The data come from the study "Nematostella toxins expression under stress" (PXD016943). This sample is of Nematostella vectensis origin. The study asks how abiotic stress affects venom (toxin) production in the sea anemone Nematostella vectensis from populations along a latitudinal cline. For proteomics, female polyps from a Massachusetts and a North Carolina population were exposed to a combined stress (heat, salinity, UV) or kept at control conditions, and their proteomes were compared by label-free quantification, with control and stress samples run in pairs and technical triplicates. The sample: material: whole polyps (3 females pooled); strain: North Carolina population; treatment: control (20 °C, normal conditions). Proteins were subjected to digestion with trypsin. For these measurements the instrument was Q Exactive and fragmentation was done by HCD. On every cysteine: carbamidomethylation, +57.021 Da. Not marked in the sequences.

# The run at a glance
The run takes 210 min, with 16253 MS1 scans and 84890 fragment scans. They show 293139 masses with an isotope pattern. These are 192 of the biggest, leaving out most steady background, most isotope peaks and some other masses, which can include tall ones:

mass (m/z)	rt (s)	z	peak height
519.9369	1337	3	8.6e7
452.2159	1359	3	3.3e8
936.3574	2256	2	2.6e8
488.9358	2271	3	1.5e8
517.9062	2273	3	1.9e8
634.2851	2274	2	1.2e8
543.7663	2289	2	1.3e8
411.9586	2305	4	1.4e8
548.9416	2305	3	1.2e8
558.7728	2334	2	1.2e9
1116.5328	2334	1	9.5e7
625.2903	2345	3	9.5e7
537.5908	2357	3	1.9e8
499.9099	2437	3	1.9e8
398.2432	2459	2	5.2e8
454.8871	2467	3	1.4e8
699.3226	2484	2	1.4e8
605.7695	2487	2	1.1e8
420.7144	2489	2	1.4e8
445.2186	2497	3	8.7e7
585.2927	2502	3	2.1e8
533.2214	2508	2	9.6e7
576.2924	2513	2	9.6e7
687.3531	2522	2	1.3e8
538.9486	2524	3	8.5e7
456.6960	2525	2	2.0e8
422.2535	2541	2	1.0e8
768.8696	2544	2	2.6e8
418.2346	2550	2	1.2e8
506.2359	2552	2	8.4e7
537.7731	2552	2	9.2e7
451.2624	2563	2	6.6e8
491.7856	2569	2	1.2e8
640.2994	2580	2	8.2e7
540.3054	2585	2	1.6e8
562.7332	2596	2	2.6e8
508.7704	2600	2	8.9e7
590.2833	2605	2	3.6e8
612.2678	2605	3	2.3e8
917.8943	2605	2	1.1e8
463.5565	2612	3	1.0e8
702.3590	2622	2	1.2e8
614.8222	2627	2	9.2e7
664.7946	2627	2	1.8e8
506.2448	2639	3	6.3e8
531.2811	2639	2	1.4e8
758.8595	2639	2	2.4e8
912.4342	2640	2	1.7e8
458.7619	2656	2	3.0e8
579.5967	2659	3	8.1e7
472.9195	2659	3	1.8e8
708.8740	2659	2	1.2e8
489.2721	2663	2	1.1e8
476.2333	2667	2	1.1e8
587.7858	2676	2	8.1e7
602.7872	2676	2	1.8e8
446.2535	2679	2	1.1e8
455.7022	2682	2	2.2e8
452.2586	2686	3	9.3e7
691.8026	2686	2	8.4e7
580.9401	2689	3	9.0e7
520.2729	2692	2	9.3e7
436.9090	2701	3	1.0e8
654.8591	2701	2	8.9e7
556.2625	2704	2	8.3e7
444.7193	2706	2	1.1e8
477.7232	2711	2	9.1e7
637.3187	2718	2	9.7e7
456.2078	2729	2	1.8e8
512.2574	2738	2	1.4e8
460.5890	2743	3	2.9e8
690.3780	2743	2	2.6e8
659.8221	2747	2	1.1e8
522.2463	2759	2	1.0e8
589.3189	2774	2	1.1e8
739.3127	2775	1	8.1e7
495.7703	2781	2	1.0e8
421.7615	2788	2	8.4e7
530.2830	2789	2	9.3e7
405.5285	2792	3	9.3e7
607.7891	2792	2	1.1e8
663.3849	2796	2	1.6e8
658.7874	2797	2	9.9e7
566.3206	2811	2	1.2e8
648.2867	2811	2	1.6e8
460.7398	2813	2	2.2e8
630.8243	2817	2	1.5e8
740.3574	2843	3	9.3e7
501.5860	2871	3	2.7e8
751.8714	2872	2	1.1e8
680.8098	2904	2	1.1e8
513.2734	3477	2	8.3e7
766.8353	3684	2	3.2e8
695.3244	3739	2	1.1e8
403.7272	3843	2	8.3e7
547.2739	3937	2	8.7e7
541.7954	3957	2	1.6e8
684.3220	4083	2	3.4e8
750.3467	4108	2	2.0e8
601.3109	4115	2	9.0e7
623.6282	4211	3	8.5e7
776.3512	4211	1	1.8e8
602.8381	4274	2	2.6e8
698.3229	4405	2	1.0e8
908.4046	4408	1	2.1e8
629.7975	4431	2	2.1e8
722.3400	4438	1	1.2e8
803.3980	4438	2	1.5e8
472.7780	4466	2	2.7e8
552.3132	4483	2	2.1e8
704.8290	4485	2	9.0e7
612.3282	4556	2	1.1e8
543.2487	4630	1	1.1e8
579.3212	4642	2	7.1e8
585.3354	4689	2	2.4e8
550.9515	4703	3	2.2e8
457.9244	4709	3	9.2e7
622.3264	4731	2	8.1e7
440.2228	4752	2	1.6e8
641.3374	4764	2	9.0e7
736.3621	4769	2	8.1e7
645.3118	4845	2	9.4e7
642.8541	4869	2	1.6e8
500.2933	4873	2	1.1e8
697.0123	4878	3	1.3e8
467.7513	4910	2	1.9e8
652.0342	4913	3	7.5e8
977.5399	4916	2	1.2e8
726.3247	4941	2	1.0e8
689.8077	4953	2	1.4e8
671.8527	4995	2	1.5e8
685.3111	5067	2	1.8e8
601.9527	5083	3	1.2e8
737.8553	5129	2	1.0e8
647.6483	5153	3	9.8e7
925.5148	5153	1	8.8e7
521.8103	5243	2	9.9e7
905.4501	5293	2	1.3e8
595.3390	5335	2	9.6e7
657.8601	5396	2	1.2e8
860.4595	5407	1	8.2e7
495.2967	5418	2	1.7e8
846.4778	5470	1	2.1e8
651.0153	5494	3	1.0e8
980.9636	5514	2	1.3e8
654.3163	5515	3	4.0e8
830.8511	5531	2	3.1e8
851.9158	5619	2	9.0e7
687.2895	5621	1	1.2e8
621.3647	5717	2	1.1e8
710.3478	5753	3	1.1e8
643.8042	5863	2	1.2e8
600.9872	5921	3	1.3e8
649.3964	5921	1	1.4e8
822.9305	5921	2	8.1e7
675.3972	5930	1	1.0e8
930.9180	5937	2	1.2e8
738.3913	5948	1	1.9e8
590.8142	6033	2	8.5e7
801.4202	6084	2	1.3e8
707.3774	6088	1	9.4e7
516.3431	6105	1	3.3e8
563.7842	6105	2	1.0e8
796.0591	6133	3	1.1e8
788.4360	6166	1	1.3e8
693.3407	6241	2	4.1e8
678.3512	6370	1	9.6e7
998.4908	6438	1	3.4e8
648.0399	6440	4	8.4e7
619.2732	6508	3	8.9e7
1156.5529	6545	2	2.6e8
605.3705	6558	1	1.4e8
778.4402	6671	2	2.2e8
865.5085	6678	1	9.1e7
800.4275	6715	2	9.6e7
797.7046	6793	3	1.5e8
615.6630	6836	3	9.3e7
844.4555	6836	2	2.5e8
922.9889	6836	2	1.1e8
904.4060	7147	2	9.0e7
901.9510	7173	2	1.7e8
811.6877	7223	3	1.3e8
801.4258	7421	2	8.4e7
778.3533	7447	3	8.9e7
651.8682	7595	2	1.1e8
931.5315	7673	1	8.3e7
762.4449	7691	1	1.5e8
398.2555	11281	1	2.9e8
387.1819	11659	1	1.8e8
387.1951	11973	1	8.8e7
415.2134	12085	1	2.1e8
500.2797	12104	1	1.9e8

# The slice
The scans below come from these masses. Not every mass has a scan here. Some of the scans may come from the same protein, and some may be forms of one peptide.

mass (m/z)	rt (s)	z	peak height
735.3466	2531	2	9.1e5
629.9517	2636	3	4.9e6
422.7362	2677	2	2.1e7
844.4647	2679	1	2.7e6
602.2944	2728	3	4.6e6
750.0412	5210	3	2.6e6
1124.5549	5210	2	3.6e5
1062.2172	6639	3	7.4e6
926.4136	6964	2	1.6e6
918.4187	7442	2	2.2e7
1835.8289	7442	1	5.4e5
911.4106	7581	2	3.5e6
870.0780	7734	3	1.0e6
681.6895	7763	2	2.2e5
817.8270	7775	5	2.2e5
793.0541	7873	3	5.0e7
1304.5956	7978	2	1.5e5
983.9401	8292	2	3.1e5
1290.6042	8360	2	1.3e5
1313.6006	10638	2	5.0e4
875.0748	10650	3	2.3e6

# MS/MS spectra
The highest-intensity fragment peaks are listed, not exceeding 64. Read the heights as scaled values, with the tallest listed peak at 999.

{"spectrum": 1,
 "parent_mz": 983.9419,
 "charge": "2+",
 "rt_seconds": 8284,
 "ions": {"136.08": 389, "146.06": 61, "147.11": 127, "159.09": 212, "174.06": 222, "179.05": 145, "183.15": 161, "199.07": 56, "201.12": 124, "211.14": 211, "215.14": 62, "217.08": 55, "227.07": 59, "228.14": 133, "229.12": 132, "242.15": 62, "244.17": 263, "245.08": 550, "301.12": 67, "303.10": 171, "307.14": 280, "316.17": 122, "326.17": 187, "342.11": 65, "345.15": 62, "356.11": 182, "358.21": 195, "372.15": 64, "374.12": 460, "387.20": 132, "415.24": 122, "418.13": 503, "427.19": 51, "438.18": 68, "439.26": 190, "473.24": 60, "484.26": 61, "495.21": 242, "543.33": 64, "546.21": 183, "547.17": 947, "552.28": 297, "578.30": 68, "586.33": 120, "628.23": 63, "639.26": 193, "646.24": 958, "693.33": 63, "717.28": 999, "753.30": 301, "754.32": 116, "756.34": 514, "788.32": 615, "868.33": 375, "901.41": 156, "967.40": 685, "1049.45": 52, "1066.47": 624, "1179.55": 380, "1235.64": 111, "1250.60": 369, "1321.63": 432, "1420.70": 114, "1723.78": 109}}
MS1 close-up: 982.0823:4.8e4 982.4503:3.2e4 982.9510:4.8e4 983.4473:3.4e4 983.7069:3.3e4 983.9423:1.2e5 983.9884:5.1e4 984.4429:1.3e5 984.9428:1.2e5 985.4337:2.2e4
ID: (ac)-MEDEVAALVVDNGSGMCK (99%)
Protein: a variant or close relative of Actin (NEMVEDRAFT_v1g169611, A7SEB1)
Fragment assignments:
- 146.06: a1
- 147.11: y1
- 174.06: b1
- 201.12: EV-CO internal
- 217.08: ED-CO internal
- 227.07: ED-H2O internal
- 229.12: EV internal
- 242.15: VAA internal
- 245.08: ED internal
- 303.10: b2
- 307.14: y2
- 356.11: EDE-H2O internal
- 374.12: EDE internal
- 418.13: b3
- 438.18: y3
- 495.21: y4
- 547.17: b4
- 628.23: b5-H2O
- 639.26: y6
- 646.24: b5
- 717.28: b6
- 753.30: y7
- 788.32: b7
- 868.33: y8
- 901.41: b8
- 967.40: y9
- 1049.45: y10-NH3
- 1066.47: y10
- 1179.55: y11
- 1250.60: y12
- 1321.63: y13
- 1420.70: y14

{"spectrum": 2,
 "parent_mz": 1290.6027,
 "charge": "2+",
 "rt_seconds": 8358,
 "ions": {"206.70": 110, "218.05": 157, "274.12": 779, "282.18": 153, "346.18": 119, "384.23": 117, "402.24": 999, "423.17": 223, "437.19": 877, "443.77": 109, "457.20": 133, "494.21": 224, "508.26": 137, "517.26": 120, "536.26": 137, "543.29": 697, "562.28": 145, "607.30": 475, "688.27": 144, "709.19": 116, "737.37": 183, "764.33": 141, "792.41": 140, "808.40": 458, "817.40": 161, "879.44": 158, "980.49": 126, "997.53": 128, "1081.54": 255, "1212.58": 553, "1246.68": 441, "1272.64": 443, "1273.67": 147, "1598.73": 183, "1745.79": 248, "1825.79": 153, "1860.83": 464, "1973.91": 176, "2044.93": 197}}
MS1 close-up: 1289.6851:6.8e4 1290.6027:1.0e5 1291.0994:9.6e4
ID: LCYVALDFEQEMTTAASSSSLEK (99%)
Protein: a variant or close relative of Actin (NEMVEDRAFT_v1g169611, A7SEB1)
Fragment assignments:
- 274.12: b2
- 423.17: CYV internal
- 437.19: b3
- 494.21: CYVA internal
- 508.26: a4
- 536.26: b4
- 607.30: b5
- 737.37: y7
- 808.40: y8
- 817.40: b7-H2O
- 879.44: y9
- 980.49: y10
- 1081.54: y11
- 1212.58: y12
- 1598.73: y15
- 1745.79: y16
- 1825.79: b16-H2O
- 1860.83: y17
- 1973.91: y18
- 2044.93: y19

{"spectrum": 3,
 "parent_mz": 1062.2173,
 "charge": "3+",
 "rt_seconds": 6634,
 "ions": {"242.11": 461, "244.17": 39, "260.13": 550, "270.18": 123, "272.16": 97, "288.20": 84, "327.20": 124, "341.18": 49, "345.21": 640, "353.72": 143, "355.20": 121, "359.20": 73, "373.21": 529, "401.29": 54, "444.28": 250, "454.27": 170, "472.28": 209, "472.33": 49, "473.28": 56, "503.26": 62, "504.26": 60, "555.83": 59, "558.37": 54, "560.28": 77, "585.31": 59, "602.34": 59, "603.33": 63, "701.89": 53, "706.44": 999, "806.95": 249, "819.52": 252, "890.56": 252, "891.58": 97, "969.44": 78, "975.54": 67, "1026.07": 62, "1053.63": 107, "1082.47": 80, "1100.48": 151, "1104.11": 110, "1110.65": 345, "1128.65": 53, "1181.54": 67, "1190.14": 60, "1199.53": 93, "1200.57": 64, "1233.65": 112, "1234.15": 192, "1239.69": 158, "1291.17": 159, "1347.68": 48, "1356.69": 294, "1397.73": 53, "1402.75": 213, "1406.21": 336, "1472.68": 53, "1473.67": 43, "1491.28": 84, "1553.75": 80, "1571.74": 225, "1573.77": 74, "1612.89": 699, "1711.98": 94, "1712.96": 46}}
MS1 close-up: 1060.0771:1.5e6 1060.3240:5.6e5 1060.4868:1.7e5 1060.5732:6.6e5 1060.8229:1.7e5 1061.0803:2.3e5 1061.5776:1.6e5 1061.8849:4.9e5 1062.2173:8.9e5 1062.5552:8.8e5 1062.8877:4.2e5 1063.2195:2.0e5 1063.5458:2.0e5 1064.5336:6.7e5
ID: TTGIVMDSGDGVTHTVPIYEGYALPHAILR with an M+1 precursor (90%)
Protein: Actin (NEMVEDRAFT_v1g169611, A7SEB1)
Fragment assignments:
- 242.11: b3-H2O
- 260.13: b3
- 270.18: GIV internal
- 272.16: TGI internal
- 288.20: y2
- 345.21: y6-NH3++
- 353.72: y6++
- 355.20: b4-H2O
- 373.21: b4
- 401.29: y3
- 444.28: a5
- 454.27: b5-H2O
- 472.28: b5
- 472.33: y4
- 555.83: y10++
- 585.31: b6-H2O
- 603.33: b6
- 701.89: y12++
- 706.44: y6
- 806.95: y14++
- 819.52: y7
- 890.56: y8
- 975.54: y17++
- 1026.07: y18++
- 1053.63: y9
- 1104.11: y20++
- 1110.65: y10
- 1190.14: y22++
- 1233.65: y23++
- 1234.15: y23++ isotope
- 1239.69: y11
- 1291.17: y24++
- 1347.68: y25-H2O++
- 1356.69: y25++
- 1397.73: y26-NH3++
- 1402.75: y12
- 1406.21: y26++
- 1472.68: b15
- 1491.28: y28++
- 1553.75: b16-H2O
- 1571.74: b16
- 1612.89: y14
- 1711.98: y15

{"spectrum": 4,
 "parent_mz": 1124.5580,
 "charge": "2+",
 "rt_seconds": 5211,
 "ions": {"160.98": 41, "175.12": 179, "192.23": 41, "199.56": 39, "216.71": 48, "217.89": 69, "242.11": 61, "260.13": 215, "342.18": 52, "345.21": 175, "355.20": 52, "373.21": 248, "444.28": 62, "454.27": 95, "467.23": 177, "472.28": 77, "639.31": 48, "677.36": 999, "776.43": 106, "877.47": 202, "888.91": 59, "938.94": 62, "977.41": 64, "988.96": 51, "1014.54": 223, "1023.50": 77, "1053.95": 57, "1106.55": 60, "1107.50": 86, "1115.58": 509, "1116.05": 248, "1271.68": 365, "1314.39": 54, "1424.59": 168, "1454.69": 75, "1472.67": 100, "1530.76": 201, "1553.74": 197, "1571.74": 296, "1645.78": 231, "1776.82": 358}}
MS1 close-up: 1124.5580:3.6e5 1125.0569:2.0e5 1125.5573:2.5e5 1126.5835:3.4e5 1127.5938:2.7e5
ID: TTGIVMDSGDGVTHTVPIYER (99%)
Protein: a variant or close relative of Actin (NEMVEDRAFT_v1g169611, A7SEB1)
Fragment assignments:
- 175.12: y1
- 242.11: b3-H2O
- 260.13: b3
- 345.21: a4
- 355.20: b4-H2O
- 373.21: b4
- 444.28: a5
- 454.27: b5-H2O
- 467.23: y3
- 472.28: b5
- 677.36: y5
- 776.43: y6
- 877.47: y7
- 888.91: y16++
- 977.41: b10
- 1014.54: y8
- 1023.50: y19++
- 1115.58: y9
- 1116.05: p-NH3++
- 1271.68: y11
- 1472.67: b15
- 1530.76: y14
- 1553.74: b16-H2O
- 1571.74: b16
- 1645.78: y15
- 1776.82: y16

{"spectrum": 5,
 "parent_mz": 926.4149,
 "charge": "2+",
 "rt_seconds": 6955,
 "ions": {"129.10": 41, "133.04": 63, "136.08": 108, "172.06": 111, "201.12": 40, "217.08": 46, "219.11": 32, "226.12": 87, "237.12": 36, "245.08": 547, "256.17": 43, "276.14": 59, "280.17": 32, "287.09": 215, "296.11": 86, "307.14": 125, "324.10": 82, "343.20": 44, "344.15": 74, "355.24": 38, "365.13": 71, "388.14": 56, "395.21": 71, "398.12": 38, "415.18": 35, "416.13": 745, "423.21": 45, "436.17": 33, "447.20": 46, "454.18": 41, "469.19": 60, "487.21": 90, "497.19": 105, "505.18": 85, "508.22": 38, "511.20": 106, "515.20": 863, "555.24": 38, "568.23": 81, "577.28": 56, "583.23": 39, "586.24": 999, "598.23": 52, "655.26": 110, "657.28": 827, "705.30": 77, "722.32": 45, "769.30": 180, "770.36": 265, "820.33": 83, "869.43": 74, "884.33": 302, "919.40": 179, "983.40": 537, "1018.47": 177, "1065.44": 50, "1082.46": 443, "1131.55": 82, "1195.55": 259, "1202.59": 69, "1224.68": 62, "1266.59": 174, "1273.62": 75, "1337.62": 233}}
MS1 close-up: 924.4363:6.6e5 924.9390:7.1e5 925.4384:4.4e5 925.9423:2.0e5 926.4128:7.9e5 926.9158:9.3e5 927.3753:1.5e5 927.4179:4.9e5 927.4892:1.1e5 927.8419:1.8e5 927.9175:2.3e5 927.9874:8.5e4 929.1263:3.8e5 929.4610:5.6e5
ID: (ac)-EDEVAALVVDNGSGM(ox)CK (99%)
Protein: a variant or close relative of Actin (NEMVEDRAFT_v1g169611, A7SEB1)
Fragment assignments:
- 129.10: y1-H2O
- 133.04: immonium C(cam)
- 172.06: b1
- 217.08: DE-CO internal
- 245.08: DE internal
- 256.17: AAL internal
- 287.09: b2
- 307.14: y2
- 344.15: DEV internal
- 355.24: VAAL internal
- 388.14: a3
- 398.12: b3-H2O
- 415.18: DEVA internal
- 416.13: b3
- 436.17: y3-H2O
- 447.20: y4-CH4SO
- 454.18: y3
- 487.21: a4
- 497.19: b4-H2O
- 511.20: y4
- 515.20: b4
- 568.23: b5-H2O
- 586.24: b5
- 598.23: y5
- 655.26: y6
- 657.28: b6
- 705.30: y7-CH4SO
- 769.30: y7
- 770.36: b7
- 820.33: y8-CH4SO
- 869.43: b8
- 884.33: y8
- 919.40: y9-CH4SO
- 983.40: y9
- 1018.47: y10-CH4SO
- 1065.44: y10-NH3
- 1082.46: y10
- 1131.55: y11-CH4SO
- 1195.55: y11
- 1202.59: y12-CH4SO
- 1266.59: y12
- 1273.62: y13-CH4SO
- 1337.62: y13

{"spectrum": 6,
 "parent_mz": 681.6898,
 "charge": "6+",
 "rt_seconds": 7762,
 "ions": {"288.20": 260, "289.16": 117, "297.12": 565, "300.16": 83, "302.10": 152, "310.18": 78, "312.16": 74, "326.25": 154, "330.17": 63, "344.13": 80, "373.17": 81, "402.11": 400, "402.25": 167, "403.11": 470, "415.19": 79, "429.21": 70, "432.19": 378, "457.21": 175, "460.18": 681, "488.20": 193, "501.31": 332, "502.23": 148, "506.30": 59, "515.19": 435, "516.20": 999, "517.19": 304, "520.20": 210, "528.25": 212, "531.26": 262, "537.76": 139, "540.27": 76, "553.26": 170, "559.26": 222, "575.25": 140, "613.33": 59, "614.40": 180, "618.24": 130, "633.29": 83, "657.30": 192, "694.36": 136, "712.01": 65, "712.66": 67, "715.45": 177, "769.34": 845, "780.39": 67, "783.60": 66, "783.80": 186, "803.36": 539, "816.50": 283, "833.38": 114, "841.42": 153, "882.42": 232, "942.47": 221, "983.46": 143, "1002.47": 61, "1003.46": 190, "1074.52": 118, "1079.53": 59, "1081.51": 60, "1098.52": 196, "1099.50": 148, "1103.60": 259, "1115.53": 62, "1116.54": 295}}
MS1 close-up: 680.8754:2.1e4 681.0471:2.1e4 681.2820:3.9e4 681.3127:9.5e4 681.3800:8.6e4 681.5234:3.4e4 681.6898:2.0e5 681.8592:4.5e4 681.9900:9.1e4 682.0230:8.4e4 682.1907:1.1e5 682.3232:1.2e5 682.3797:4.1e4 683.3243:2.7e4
ID: GILSLRYPIEHGIVTNWDDMEKIWHHTFYNELR with an M+2 precursor (55%) or other (45%)
Protein: a variant or close relative of Actin (NEMVEDRAFT_v1g169611, A7SEB1), if the peptide is right
Fragment assignments:
- 288.20: y2
- 402.25: b7++
- 531.26: y8-H2O++
- 540.27: y8++
- 694.36: y5
- 712.01: y16+++
- 841.42: y6
- 942.47: y7
- 1079.53: y8

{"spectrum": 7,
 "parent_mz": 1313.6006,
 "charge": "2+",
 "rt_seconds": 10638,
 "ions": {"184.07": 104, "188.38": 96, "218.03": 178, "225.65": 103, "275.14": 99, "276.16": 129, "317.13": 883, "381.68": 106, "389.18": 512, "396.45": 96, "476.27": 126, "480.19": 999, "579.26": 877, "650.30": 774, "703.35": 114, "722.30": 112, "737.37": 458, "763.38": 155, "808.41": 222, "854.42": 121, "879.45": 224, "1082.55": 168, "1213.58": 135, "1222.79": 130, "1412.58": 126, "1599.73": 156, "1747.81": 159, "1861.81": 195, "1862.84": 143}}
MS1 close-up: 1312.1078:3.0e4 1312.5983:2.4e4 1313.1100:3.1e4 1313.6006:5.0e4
ID: LCYVALDFEQEM(ox)ETAASSSSLEK with an M+2 precursor (60%) or other (40%)
Protein: a variant or close relative of Actin (NEMVEDRAFT_v1g169611, A7SEB1), if the peptide is right
Fragment assignments:
- 276.16: y2
- 476.27: y4
- 737.37: y7
- 808.41: y8
- 879.45: y9

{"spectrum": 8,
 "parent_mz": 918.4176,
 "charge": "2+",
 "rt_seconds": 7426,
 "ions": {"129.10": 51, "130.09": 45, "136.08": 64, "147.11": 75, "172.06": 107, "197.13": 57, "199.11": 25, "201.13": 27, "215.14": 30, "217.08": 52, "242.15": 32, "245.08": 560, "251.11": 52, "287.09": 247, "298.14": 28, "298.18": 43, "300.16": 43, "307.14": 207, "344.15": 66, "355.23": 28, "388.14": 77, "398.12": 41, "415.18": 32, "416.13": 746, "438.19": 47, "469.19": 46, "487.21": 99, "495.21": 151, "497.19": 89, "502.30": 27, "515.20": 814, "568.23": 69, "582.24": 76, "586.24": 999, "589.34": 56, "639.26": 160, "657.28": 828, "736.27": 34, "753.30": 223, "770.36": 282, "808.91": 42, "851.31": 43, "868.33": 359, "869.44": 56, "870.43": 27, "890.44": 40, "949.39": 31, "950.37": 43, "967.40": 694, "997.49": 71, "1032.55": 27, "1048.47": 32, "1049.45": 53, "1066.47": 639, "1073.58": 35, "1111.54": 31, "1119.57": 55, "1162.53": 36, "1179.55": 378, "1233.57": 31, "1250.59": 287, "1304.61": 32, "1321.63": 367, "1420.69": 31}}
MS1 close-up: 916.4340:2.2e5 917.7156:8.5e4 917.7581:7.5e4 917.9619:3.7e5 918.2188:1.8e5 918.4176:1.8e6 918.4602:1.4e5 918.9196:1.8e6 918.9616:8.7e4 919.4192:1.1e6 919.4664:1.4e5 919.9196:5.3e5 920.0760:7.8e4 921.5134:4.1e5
Against scan 5, this peptide measures about 15.99 Da lighter. The peaks in common include scan 5's b1, b2, b3, b4, b5, b6, b7 and y2. Shifted by that mass: scan 5's y3 to 438.19, y4 to 495.21, y5 to 582.24, y6 to 639.26, y7 to 753.30.
ID: (ac)-EDEVAALVVDNGSGMCK (99%)
Protein: a variant or close relative of Actin (NEMVEDRAFT_v1g169611, A7SEB1)
Fragment assignments:
- 129.10: y1-H2O
- 130.09: y1-NH3
- 147.11: y1
- 172.06: b1
- 217.08: DE-CO internal
- 242.15: VAA internal
- 245.08: DE internal
- 287.09: b2
- 300.16: EVA internal
- 307.14: y2
- 344.15: DEV internal
- 355.23: VAAL internal
- 388.14: a3
- 398.12: b3-H2O
- 415.18: DEVA internal
- 416.13: b3
- 438.19: y3
- 487.21: a4
- 495.21: y4
- 497.19: b4-H2O
- 515.20: b4
- 568.23: b5-H2O
- 582.24: y5
- 586.24: b5
- 639.26: y6
- 657.28: b6
- 736.27: y7-NH3
- 753.30: y7
- 770.36: b7
- 851.31: y8-NH3
- 868.33: y8
- 949.39: y9-H2O
- 950.37: y9-NH3
- 967.40: y9
- 1048.47: y10-H2O
- 1049.45: y10-NH3
- 1066.47: y10
- 1162.53: y11-NH3
- 1179.55: y11
- 1233.57: y12-NH3
- 1250.59: y12
- 1304.61: y13-NH3
- 1321.63: y13
- 1420.69: y14

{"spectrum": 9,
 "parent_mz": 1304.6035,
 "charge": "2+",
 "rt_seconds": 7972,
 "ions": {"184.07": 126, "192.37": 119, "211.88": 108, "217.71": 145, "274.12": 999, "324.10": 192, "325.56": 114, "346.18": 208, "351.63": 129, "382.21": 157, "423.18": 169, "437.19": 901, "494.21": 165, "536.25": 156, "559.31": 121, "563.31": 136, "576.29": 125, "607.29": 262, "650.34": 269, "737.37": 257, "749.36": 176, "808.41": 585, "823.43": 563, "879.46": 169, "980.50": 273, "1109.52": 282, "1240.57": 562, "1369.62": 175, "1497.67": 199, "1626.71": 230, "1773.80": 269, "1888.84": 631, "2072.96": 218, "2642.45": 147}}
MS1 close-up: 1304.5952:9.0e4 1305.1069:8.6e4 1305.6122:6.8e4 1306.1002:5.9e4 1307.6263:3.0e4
ID: LCYVALDFEQEMETAASSSSLEK (99%)
Protein: a variant or close relative of Actin (NEMVEDRAFT_v1g169611, A7SEB1)
Fragment assignments:
- 274.12: b2
- 324.10: CY internal
- 437.19: b3
- 494.21: CYVA internal
- 536.25: b4
- 563.31: y5
- 607.29: b5
- 650.34: y6
- 737.37: y7
- 808.41: y8
- 879.46: y9
- 980.50: y10
- 1109.52: y11
- 1240.57: y12
- 1369.62: y13
- 1497.67: y14
- 1626.71: y15
- 1773.80: y16
- 1888.84: y17
- 2072.96: y19

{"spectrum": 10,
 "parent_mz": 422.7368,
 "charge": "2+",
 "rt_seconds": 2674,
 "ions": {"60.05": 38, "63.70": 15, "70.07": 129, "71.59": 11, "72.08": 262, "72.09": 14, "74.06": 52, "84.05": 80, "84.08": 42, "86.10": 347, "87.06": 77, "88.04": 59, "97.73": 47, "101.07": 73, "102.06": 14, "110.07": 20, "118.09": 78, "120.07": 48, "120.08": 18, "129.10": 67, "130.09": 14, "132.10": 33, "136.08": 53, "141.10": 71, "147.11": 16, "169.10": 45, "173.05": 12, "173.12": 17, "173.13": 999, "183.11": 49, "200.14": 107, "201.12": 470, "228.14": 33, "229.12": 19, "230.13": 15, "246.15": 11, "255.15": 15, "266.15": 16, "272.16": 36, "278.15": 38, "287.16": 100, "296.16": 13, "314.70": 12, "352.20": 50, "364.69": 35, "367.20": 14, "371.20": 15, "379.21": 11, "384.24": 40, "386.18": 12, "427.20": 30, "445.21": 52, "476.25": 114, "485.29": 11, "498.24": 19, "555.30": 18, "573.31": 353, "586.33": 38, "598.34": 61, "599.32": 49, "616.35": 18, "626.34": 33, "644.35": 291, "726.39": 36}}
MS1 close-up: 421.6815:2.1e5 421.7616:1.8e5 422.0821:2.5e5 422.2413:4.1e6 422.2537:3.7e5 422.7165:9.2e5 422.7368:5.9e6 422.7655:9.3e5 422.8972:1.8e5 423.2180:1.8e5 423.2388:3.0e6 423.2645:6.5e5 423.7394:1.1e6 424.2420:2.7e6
ID: SLAPPTMK (99%)
Protein: a variant or close relative of Actin (NEMVEDRAFT_v1g169611, A7SEB1)
Fragment assignments:
- 60.05: a1
- 70.07: immonium P
- 74.06: immonium T
- 84.08: immonium K-NH3
- 86.10: immonium L/I
- 129.10: y1-H2O
- 130.09: y1-NH3
- 141.10: AP-CO internal
- 147.11: y1
- 169.10: AP internal
- 173.13: a2
- 183.11: b2-H2O
- 201.12: b2
- 266.15: APP internal
- 272.16: b3
- 278.15: y2
- 287.16: y5++
- 296.16: PPT internal
- 367.20: APPT internal
- 379.21: y3
- 427.20: PPTM internal
- 476.25: y4
- 555.30: y5-H2O
- 573.31: y5
- 644.35: y6

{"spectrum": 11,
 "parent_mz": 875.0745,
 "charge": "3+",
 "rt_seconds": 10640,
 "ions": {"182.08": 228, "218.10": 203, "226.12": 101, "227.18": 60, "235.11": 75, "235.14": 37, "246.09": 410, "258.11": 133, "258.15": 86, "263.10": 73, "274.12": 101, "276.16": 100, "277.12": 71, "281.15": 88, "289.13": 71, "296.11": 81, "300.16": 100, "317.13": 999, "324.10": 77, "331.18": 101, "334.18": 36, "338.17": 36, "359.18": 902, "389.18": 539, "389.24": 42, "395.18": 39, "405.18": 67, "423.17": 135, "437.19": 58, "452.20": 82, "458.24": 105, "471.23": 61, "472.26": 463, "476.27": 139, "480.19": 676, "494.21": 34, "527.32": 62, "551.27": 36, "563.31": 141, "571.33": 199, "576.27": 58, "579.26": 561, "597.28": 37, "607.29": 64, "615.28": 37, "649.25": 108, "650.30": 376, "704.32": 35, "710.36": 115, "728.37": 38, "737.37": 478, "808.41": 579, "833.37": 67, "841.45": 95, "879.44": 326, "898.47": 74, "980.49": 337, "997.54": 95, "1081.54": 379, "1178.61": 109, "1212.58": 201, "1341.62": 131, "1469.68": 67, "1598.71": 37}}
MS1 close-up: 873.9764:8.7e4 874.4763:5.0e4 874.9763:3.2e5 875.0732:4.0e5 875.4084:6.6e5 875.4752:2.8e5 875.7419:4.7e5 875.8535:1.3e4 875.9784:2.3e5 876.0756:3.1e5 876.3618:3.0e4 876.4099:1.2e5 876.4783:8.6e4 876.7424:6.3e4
ID: LCYVALDFEQEM(ox)QTAASSSSIEK (50%) or LCYVALDFEQEM(ox)QTAASSSSLEK (50%)
The I/L forms fit the peaks equally well.
Protein: a variant or close relative of Actin (NEMVEDRAFT_v1g169611, A7SEB1)
Fragment assignments for the first candidate:
- 258.15: y2-H2O
- 274.12: b2
- 276.16: y2
- 300.16: ALD internal
- 334.18: YVA internal
- 389.24: y3
- 405.18: FEQ internal
- 423.17: CYV internal
- 437.19: b3
- 476.27: y4
- 494.21: CYVA internal
- 563.31: y5
- 607.29: b5
- 737.37: y7
- 808.41: y8
- 879.44: y9
- 980.49: y10

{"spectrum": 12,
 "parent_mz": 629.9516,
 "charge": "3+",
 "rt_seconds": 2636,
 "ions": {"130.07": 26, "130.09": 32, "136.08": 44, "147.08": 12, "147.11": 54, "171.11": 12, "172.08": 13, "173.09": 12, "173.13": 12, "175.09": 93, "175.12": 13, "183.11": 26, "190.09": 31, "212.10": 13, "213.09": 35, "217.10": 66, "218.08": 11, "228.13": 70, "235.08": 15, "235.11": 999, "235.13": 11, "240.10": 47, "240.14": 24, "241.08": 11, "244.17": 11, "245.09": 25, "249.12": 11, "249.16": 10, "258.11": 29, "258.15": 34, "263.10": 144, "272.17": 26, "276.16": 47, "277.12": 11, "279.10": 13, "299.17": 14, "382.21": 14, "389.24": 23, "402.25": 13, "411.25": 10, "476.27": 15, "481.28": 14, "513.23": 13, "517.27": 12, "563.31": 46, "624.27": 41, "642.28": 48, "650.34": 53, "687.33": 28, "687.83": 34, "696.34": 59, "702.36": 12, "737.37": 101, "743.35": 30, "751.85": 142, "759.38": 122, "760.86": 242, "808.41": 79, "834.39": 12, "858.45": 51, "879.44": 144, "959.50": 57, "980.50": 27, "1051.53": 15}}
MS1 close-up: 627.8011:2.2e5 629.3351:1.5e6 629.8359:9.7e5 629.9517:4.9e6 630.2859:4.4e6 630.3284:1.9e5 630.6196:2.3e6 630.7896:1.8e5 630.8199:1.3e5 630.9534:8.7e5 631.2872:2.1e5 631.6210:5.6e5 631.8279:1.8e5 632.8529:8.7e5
ID: DFEQEMQTAASSSSIEK (50%) or DFEQEMQTAASSSSLEK (50%)
The I/L forms fit the peaks equally well.
Protein: a variant or close relative of Actin (NEMVEDRAFT_v1g169611, A7SEB1)
Fragment assignments for the first candidate:
- 130.07: y2-NH3++
- 130.09: y1-NH3
- 147.11: y1
- 173.09: TA internal
- 235.11: a2
- 240.10: EQ-H2O internal
- 245.09: b2-H2O
- 249.12: FE-CO internal
- 258.11: EQ internal
- 258.15: y2-H2O
- 263.10: b2
- 276.16: y2
- 277.12: FE internal
- 389.24: y3
- 476.27: y4
- 563.31: y5
- 650.34: y6
- 737.37: y7
- 808.41: y8
- 879.44: y9
- 980.50: y10

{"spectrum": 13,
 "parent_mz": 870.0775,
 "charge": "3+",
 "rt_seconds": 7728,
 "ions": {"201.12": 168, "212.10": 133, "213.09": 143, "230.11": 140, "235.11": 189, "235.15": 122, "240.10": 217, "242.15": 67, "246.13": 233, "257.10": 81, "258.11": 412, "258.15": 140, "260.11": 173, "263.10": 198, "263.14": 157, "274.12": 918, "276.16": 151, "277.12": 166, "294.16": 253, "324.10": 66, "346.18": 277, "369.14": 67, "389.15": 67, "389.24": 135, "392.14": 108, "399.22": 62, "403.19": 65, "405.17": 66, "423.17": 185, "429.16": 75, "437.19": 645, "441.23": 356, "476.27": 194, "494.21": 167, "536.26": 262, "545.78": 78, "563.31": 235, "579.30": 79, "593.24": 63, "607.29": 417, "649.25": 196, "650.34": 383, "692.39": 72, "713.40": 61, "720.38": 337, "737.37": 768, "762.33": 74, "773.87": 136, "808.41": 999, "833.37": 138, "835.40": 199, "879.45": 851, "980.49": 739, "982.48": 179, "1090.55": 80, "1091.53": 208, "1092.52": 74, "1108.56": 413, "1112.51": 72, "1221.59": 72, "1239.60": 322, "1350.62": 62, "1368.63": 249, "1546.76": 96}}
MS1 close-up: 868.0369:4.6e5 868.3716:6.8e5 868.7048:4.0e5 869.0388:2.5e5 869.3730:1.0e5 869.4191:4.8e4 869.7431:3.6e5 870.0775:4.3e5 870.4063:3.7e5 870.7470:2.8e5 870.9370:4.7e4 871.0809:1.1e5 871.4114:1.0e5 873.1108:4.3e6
ID: LCYVALDFEQEMQTAASSSSLEK with an M+1 precursor (90%)
Protein: a variant or close relative of Actin (NEMVEDRAFT_v1g169611, A7SEB1)
Fragment assignments:
- 201.12: SL internal
- 212.10: QT-H2O internal
- 230.11: QT internal
- 235.11: DF-CO internal
- 235.15: YV-CO internal
- 240.10: EQ-H2O internal
- 246.13: a2
- 258.11: EQ internal
- 258.15: y2-H2O
- 260.11: MQ internal
- 263.10: DF internal
- 263.14: YV internal
- 274.12: b2
- 276.16: y2
- 277.12: FE internal
- 324.10: CY internal
- 389.15: QEM internal
- 389.24: y3
- 399.22: VALD internal
- 423.17: CYV internal
- 437.19: b3
- 476.27: y4
- 494.21: CYVA internal
- 536.26: b4
- 545.78: y11-H2O++
- 563.31: y5
- 579.30: a5
- 607.29: b5
- 650.34: y6
- 692.39: a6
- 720.38: b6
- 737.37: y7
- 808.41: y8
- 835.40: b7
- 879.45: y9
- 980.49: y10
- 982.48: b8
- 1090.55: y11-H2O
- 1091.53: y11-NH3
- 1108.56: y11
- 1221.59: y12-H2O
- 1239.60: y12
- 1350.62: b11-H2O
- 1368.63: b11

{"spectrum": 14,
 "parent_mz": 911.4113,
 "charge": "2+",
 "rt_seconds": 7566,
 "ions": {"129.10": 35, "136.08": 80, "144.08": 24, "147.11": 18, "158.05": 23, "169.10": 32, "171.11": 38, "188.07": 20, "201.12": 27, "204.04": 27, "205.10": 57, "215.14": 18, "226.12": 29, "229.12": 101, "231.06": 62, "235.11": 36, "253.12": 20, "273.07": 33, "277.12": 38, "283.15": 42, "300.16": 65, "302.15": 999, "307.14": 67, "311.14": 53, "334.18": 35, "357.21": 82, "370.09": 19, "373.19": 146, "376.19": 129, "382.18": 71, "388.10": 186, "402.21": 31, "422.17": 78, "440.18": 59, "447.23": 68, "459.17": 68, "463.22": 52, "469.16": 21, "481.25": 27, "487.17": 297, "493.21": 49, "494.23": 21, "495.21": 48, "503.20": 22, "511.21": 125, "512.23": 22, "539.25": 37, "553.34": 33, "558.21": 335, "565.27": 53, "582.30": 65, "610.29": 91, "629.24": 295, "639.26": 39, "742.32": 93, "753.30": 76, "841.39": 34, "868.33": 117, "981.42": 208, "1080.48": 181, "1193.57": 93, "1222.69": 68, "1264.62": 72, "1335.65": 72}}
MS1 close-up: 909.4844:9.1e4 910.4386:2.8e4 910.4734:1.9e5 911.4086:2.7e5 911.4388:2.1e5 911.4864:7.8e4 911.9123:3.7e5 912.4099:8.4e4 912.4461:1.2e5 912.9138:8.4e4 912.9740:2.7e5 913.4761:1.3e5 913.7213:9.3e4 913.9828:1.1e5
ID: (ac)-DDDVAALVIDNGSGMCK (99%)
Protein: a variant or close relative of Actin (NEMVEDRAFT_v1g169611, A7SEB1)
Fragment assignments:
- 129.10: y1-H2O
- 147.11: y1
- 158.05: b1
- 171.11: VA internal
- 201.12: ID-CO internal
- 229.12: ID internal
- 231.06: DD internal
- 273.07: b2
- 307.14: y2
- 370.09: b3-H2O
- 388.10: b3
- 459.17: a4
- 469.16: b4-H2O
- 487.17: b4
- 495.21: y4
- 558.21: b5
- 629.24: b6
- 639.26: y6
- 742.32: b7
- 753.30: y7
- 841.39: b8
- 868.33: y8
- 981.42: y9
- 1080.48: y10
- 1193.57: y11
- 1264.62: y12
- 1335.65: y13

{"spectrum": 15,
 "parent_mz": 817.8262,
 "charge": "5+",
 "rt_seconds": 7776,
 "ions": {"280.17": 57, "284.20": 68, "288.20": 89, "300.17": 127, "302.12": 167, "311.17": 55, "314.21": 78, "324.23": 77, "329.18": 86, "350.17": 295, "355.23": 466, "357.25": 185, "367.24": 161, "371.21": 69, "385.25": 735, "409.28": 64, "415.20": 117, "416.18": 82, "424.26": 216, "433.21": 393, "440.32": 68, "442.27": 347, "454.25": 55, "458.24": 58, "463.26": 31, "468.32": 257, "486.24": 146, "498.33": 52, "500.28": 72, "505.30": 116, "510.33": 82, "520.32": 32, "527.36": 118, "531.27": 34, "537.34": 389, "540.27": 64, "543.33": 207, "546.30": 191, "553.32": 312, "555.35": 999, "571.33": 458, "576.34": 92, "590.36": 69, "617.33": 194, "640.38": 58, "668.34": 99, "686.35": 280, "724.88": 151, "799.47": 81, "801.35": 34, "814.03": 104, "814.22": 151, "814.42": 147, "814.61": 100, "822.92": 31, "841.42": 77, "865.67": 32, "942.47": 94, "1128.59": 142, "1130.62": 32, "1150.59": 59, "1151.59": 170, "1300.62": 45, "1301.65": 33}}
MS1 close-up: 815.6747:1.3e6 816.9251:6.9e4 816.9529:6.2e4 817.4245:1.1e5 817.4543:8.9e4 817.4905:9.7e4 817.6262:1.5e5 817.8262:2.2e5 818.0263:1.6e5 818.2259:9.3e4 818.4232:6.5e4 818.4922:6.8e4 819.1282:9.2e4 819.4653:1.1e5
ID: GILTLKYPIEHGIVTNWDDM(ox)EKIWHHTFYNELR (60%) or other (40%)
Fragment assignments:
- 284.20: b3
- 288.20: y2
- 357.25: a4
- 367.24: b4-H2O
- 385.25: b4
- 498.33: b5
- 531.27: y8-H2O++
- 540.27: y8++
- 814.22: p-H2O^5
- 814.42: p-NH3^5
- 841.42: y6
- 942.47: y7

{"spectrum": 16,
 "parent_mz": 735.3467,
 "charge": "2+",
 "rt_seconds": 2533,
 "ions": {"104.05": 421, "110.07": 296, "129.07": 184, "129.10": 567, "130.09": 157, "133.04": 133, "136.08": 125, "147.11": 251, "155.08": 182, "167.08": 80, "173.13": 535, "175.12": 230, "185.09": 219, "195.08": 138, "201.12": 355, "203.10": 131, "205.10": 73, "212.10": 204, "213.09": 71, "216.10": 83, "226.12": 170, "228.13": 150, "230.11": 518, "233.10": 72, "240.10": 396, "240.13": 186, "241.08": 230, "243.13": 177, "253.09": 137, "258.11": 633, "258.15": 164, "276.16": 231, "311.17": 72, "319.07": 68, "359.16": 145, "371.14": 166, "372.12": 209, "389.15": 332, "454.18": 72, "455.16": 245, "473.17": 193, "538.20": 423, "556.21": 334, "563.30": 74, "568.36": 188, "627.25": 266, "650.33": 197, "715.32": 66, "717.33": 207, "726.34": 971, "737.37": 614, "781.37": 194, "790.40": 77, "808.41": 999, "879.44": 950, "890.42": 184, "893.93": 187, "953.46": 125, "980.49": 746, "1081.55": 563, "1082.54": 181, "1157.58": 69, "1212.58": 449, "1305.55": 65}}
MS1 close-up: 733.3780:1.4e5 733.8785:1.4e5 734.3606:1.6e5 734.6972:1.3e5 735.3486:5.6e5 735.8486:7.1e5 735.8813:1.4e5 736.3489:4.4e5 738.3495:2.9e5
Compared with scan 2, the neutral mass is about 1110.51 Da lighter. The peaks in common include scan 2's y7, y8, y9, y10, y11 and y12.
ID: QEMTTAASSSSLEK (99%)
Protein: a variant or close relative of Actin (NEMVEDRAFT_v1g169611, A7SEB1)
Fragment assignments:
- 104.05: immonium M
- 129.10: y1-H2O
- 130.09: y1-NH3
- 147.11: y1
- 173.13: SL-CO internal
- 185.09: TT-H2O internal
- 201.12: SL internal
- 203.10: TT internal
- 205.10: MT-CO internal
- 230.11: a2
- 233.10: MT internal
- 240.10: b2-H2O
- 241.08: b2-NH3
- 243.13: LE internal
- 258.11: b2
- 258.15: y2-H2O
- 276.16: y2
- 371.14: b3-H2O
- 372.12: b3-NH3
- 389.15: b3
- 473.17: b4-NH3
- 563.30: y5
- 650.33: y6
- 726.34: p-H2O++
- 737.37: y7
- 790.40: y8-H2O
- 808.41: y8
- 879.44: y9
- 980.49: y10
- 1081.55: y11
- 1212.58: y12
- 1305.55: b13-H2O

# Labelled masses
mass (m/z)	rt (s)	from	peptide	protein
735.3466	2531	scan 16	QEMTTAASSSSLEK	a variant or close relative of Actin (A7SEB1)
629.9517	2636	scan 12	DFEQEMQTAASSSSIEK (I or L uncertain)	a variant or close relative of Actin (A7SEB1)
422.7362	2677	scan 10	SLAPPTMK	a variant or close relative of Actin (A7SEB1)
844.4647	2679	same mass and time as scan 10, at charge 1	SLAPPTMK	a variant or close relative of Actin (A7SEB1)
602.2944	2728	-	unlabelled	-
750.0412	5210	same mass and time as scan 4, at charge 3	TTGIVMDSGDGVTHTVPIYER	a variant or close relative of Actin (A7SEB1)
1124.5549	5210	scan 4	TTGIVMDSGDGVTHTVPIYER	a variant or close relative of Actin (A7SEB1)
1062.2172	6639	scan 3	TTGIVMDSGDGVTHTVPIYEGYALPHAILR with an M+1 precursor	Actin (A7SEB1)
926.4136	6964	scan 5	(ac)-EDEVAALVVDNGSGM(ox)CK	a variant or close relative of Actin (A7SEB1)
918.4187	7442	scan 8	(ac)-EDEVAALVVDNGSGMCK	a variant or close relative of Actin (A7SEB1)
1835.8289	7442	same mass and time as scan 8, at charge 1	(ac)-EDEVAALVVDNGSGMCK	a variant or close relative of Actin (A7SEB1)
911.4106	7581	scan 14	(ac)-DDDVAALVIDNGSGMCK	a variant or close relative of Actin (A7SEB1)
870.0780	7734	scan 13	LCYVALDFEQEMQTAASSSSLEK with an M+1 precursor	a variant or close relative of Actin (A7SEB1)
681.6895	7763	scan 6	GILSLRYPIEHGIVTNWDDMEKIWHHTFYNELR with an M+2 precursor (uncertain)	a variant or close relative of Actin (A7SEB1), if the peptide is right
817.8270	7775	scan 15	GILTLKYPIEHGIVTNWDDM(ox)EKIWHHTFYNELR (uncertain)	-
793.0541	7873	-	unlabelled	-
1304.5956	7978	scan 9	LCYVALDFEQEMETAASSSSLEK	a variant or close relative of Actin (A7SEB1)
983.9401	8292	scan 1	(ac)-MEDEVAALVVDNGSGMCK	a variant or close relative of Actin (A7SEB1)
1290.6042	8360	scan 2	LCYVALDFEQEMTTAASSSSLEK	a variant or close relative of Actin (A7SEB1)
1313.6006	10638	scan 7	LCYVALDFEQEM(ox)ETAASSSSLEK with an M+2 precursor (uncertain)	a variant or close relative of Actin (A7SEB1), if the peptide is right
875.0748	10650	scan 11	LCYVALDFEQEM(ox)QTAASSSSIEK (I or L uncertain)	a variant or close relative of Actin (A7SEB1)

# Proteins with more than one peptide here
- Scans 1, 2, 3, 4, 5, 8, 9, 10, 11, 12, 13, 14 and 16: 12 peptides of Actin (NEMVEDRAFT_v1g169611, A7SEB1) or of its close relatives. Scans 6 and 7 may belong here too.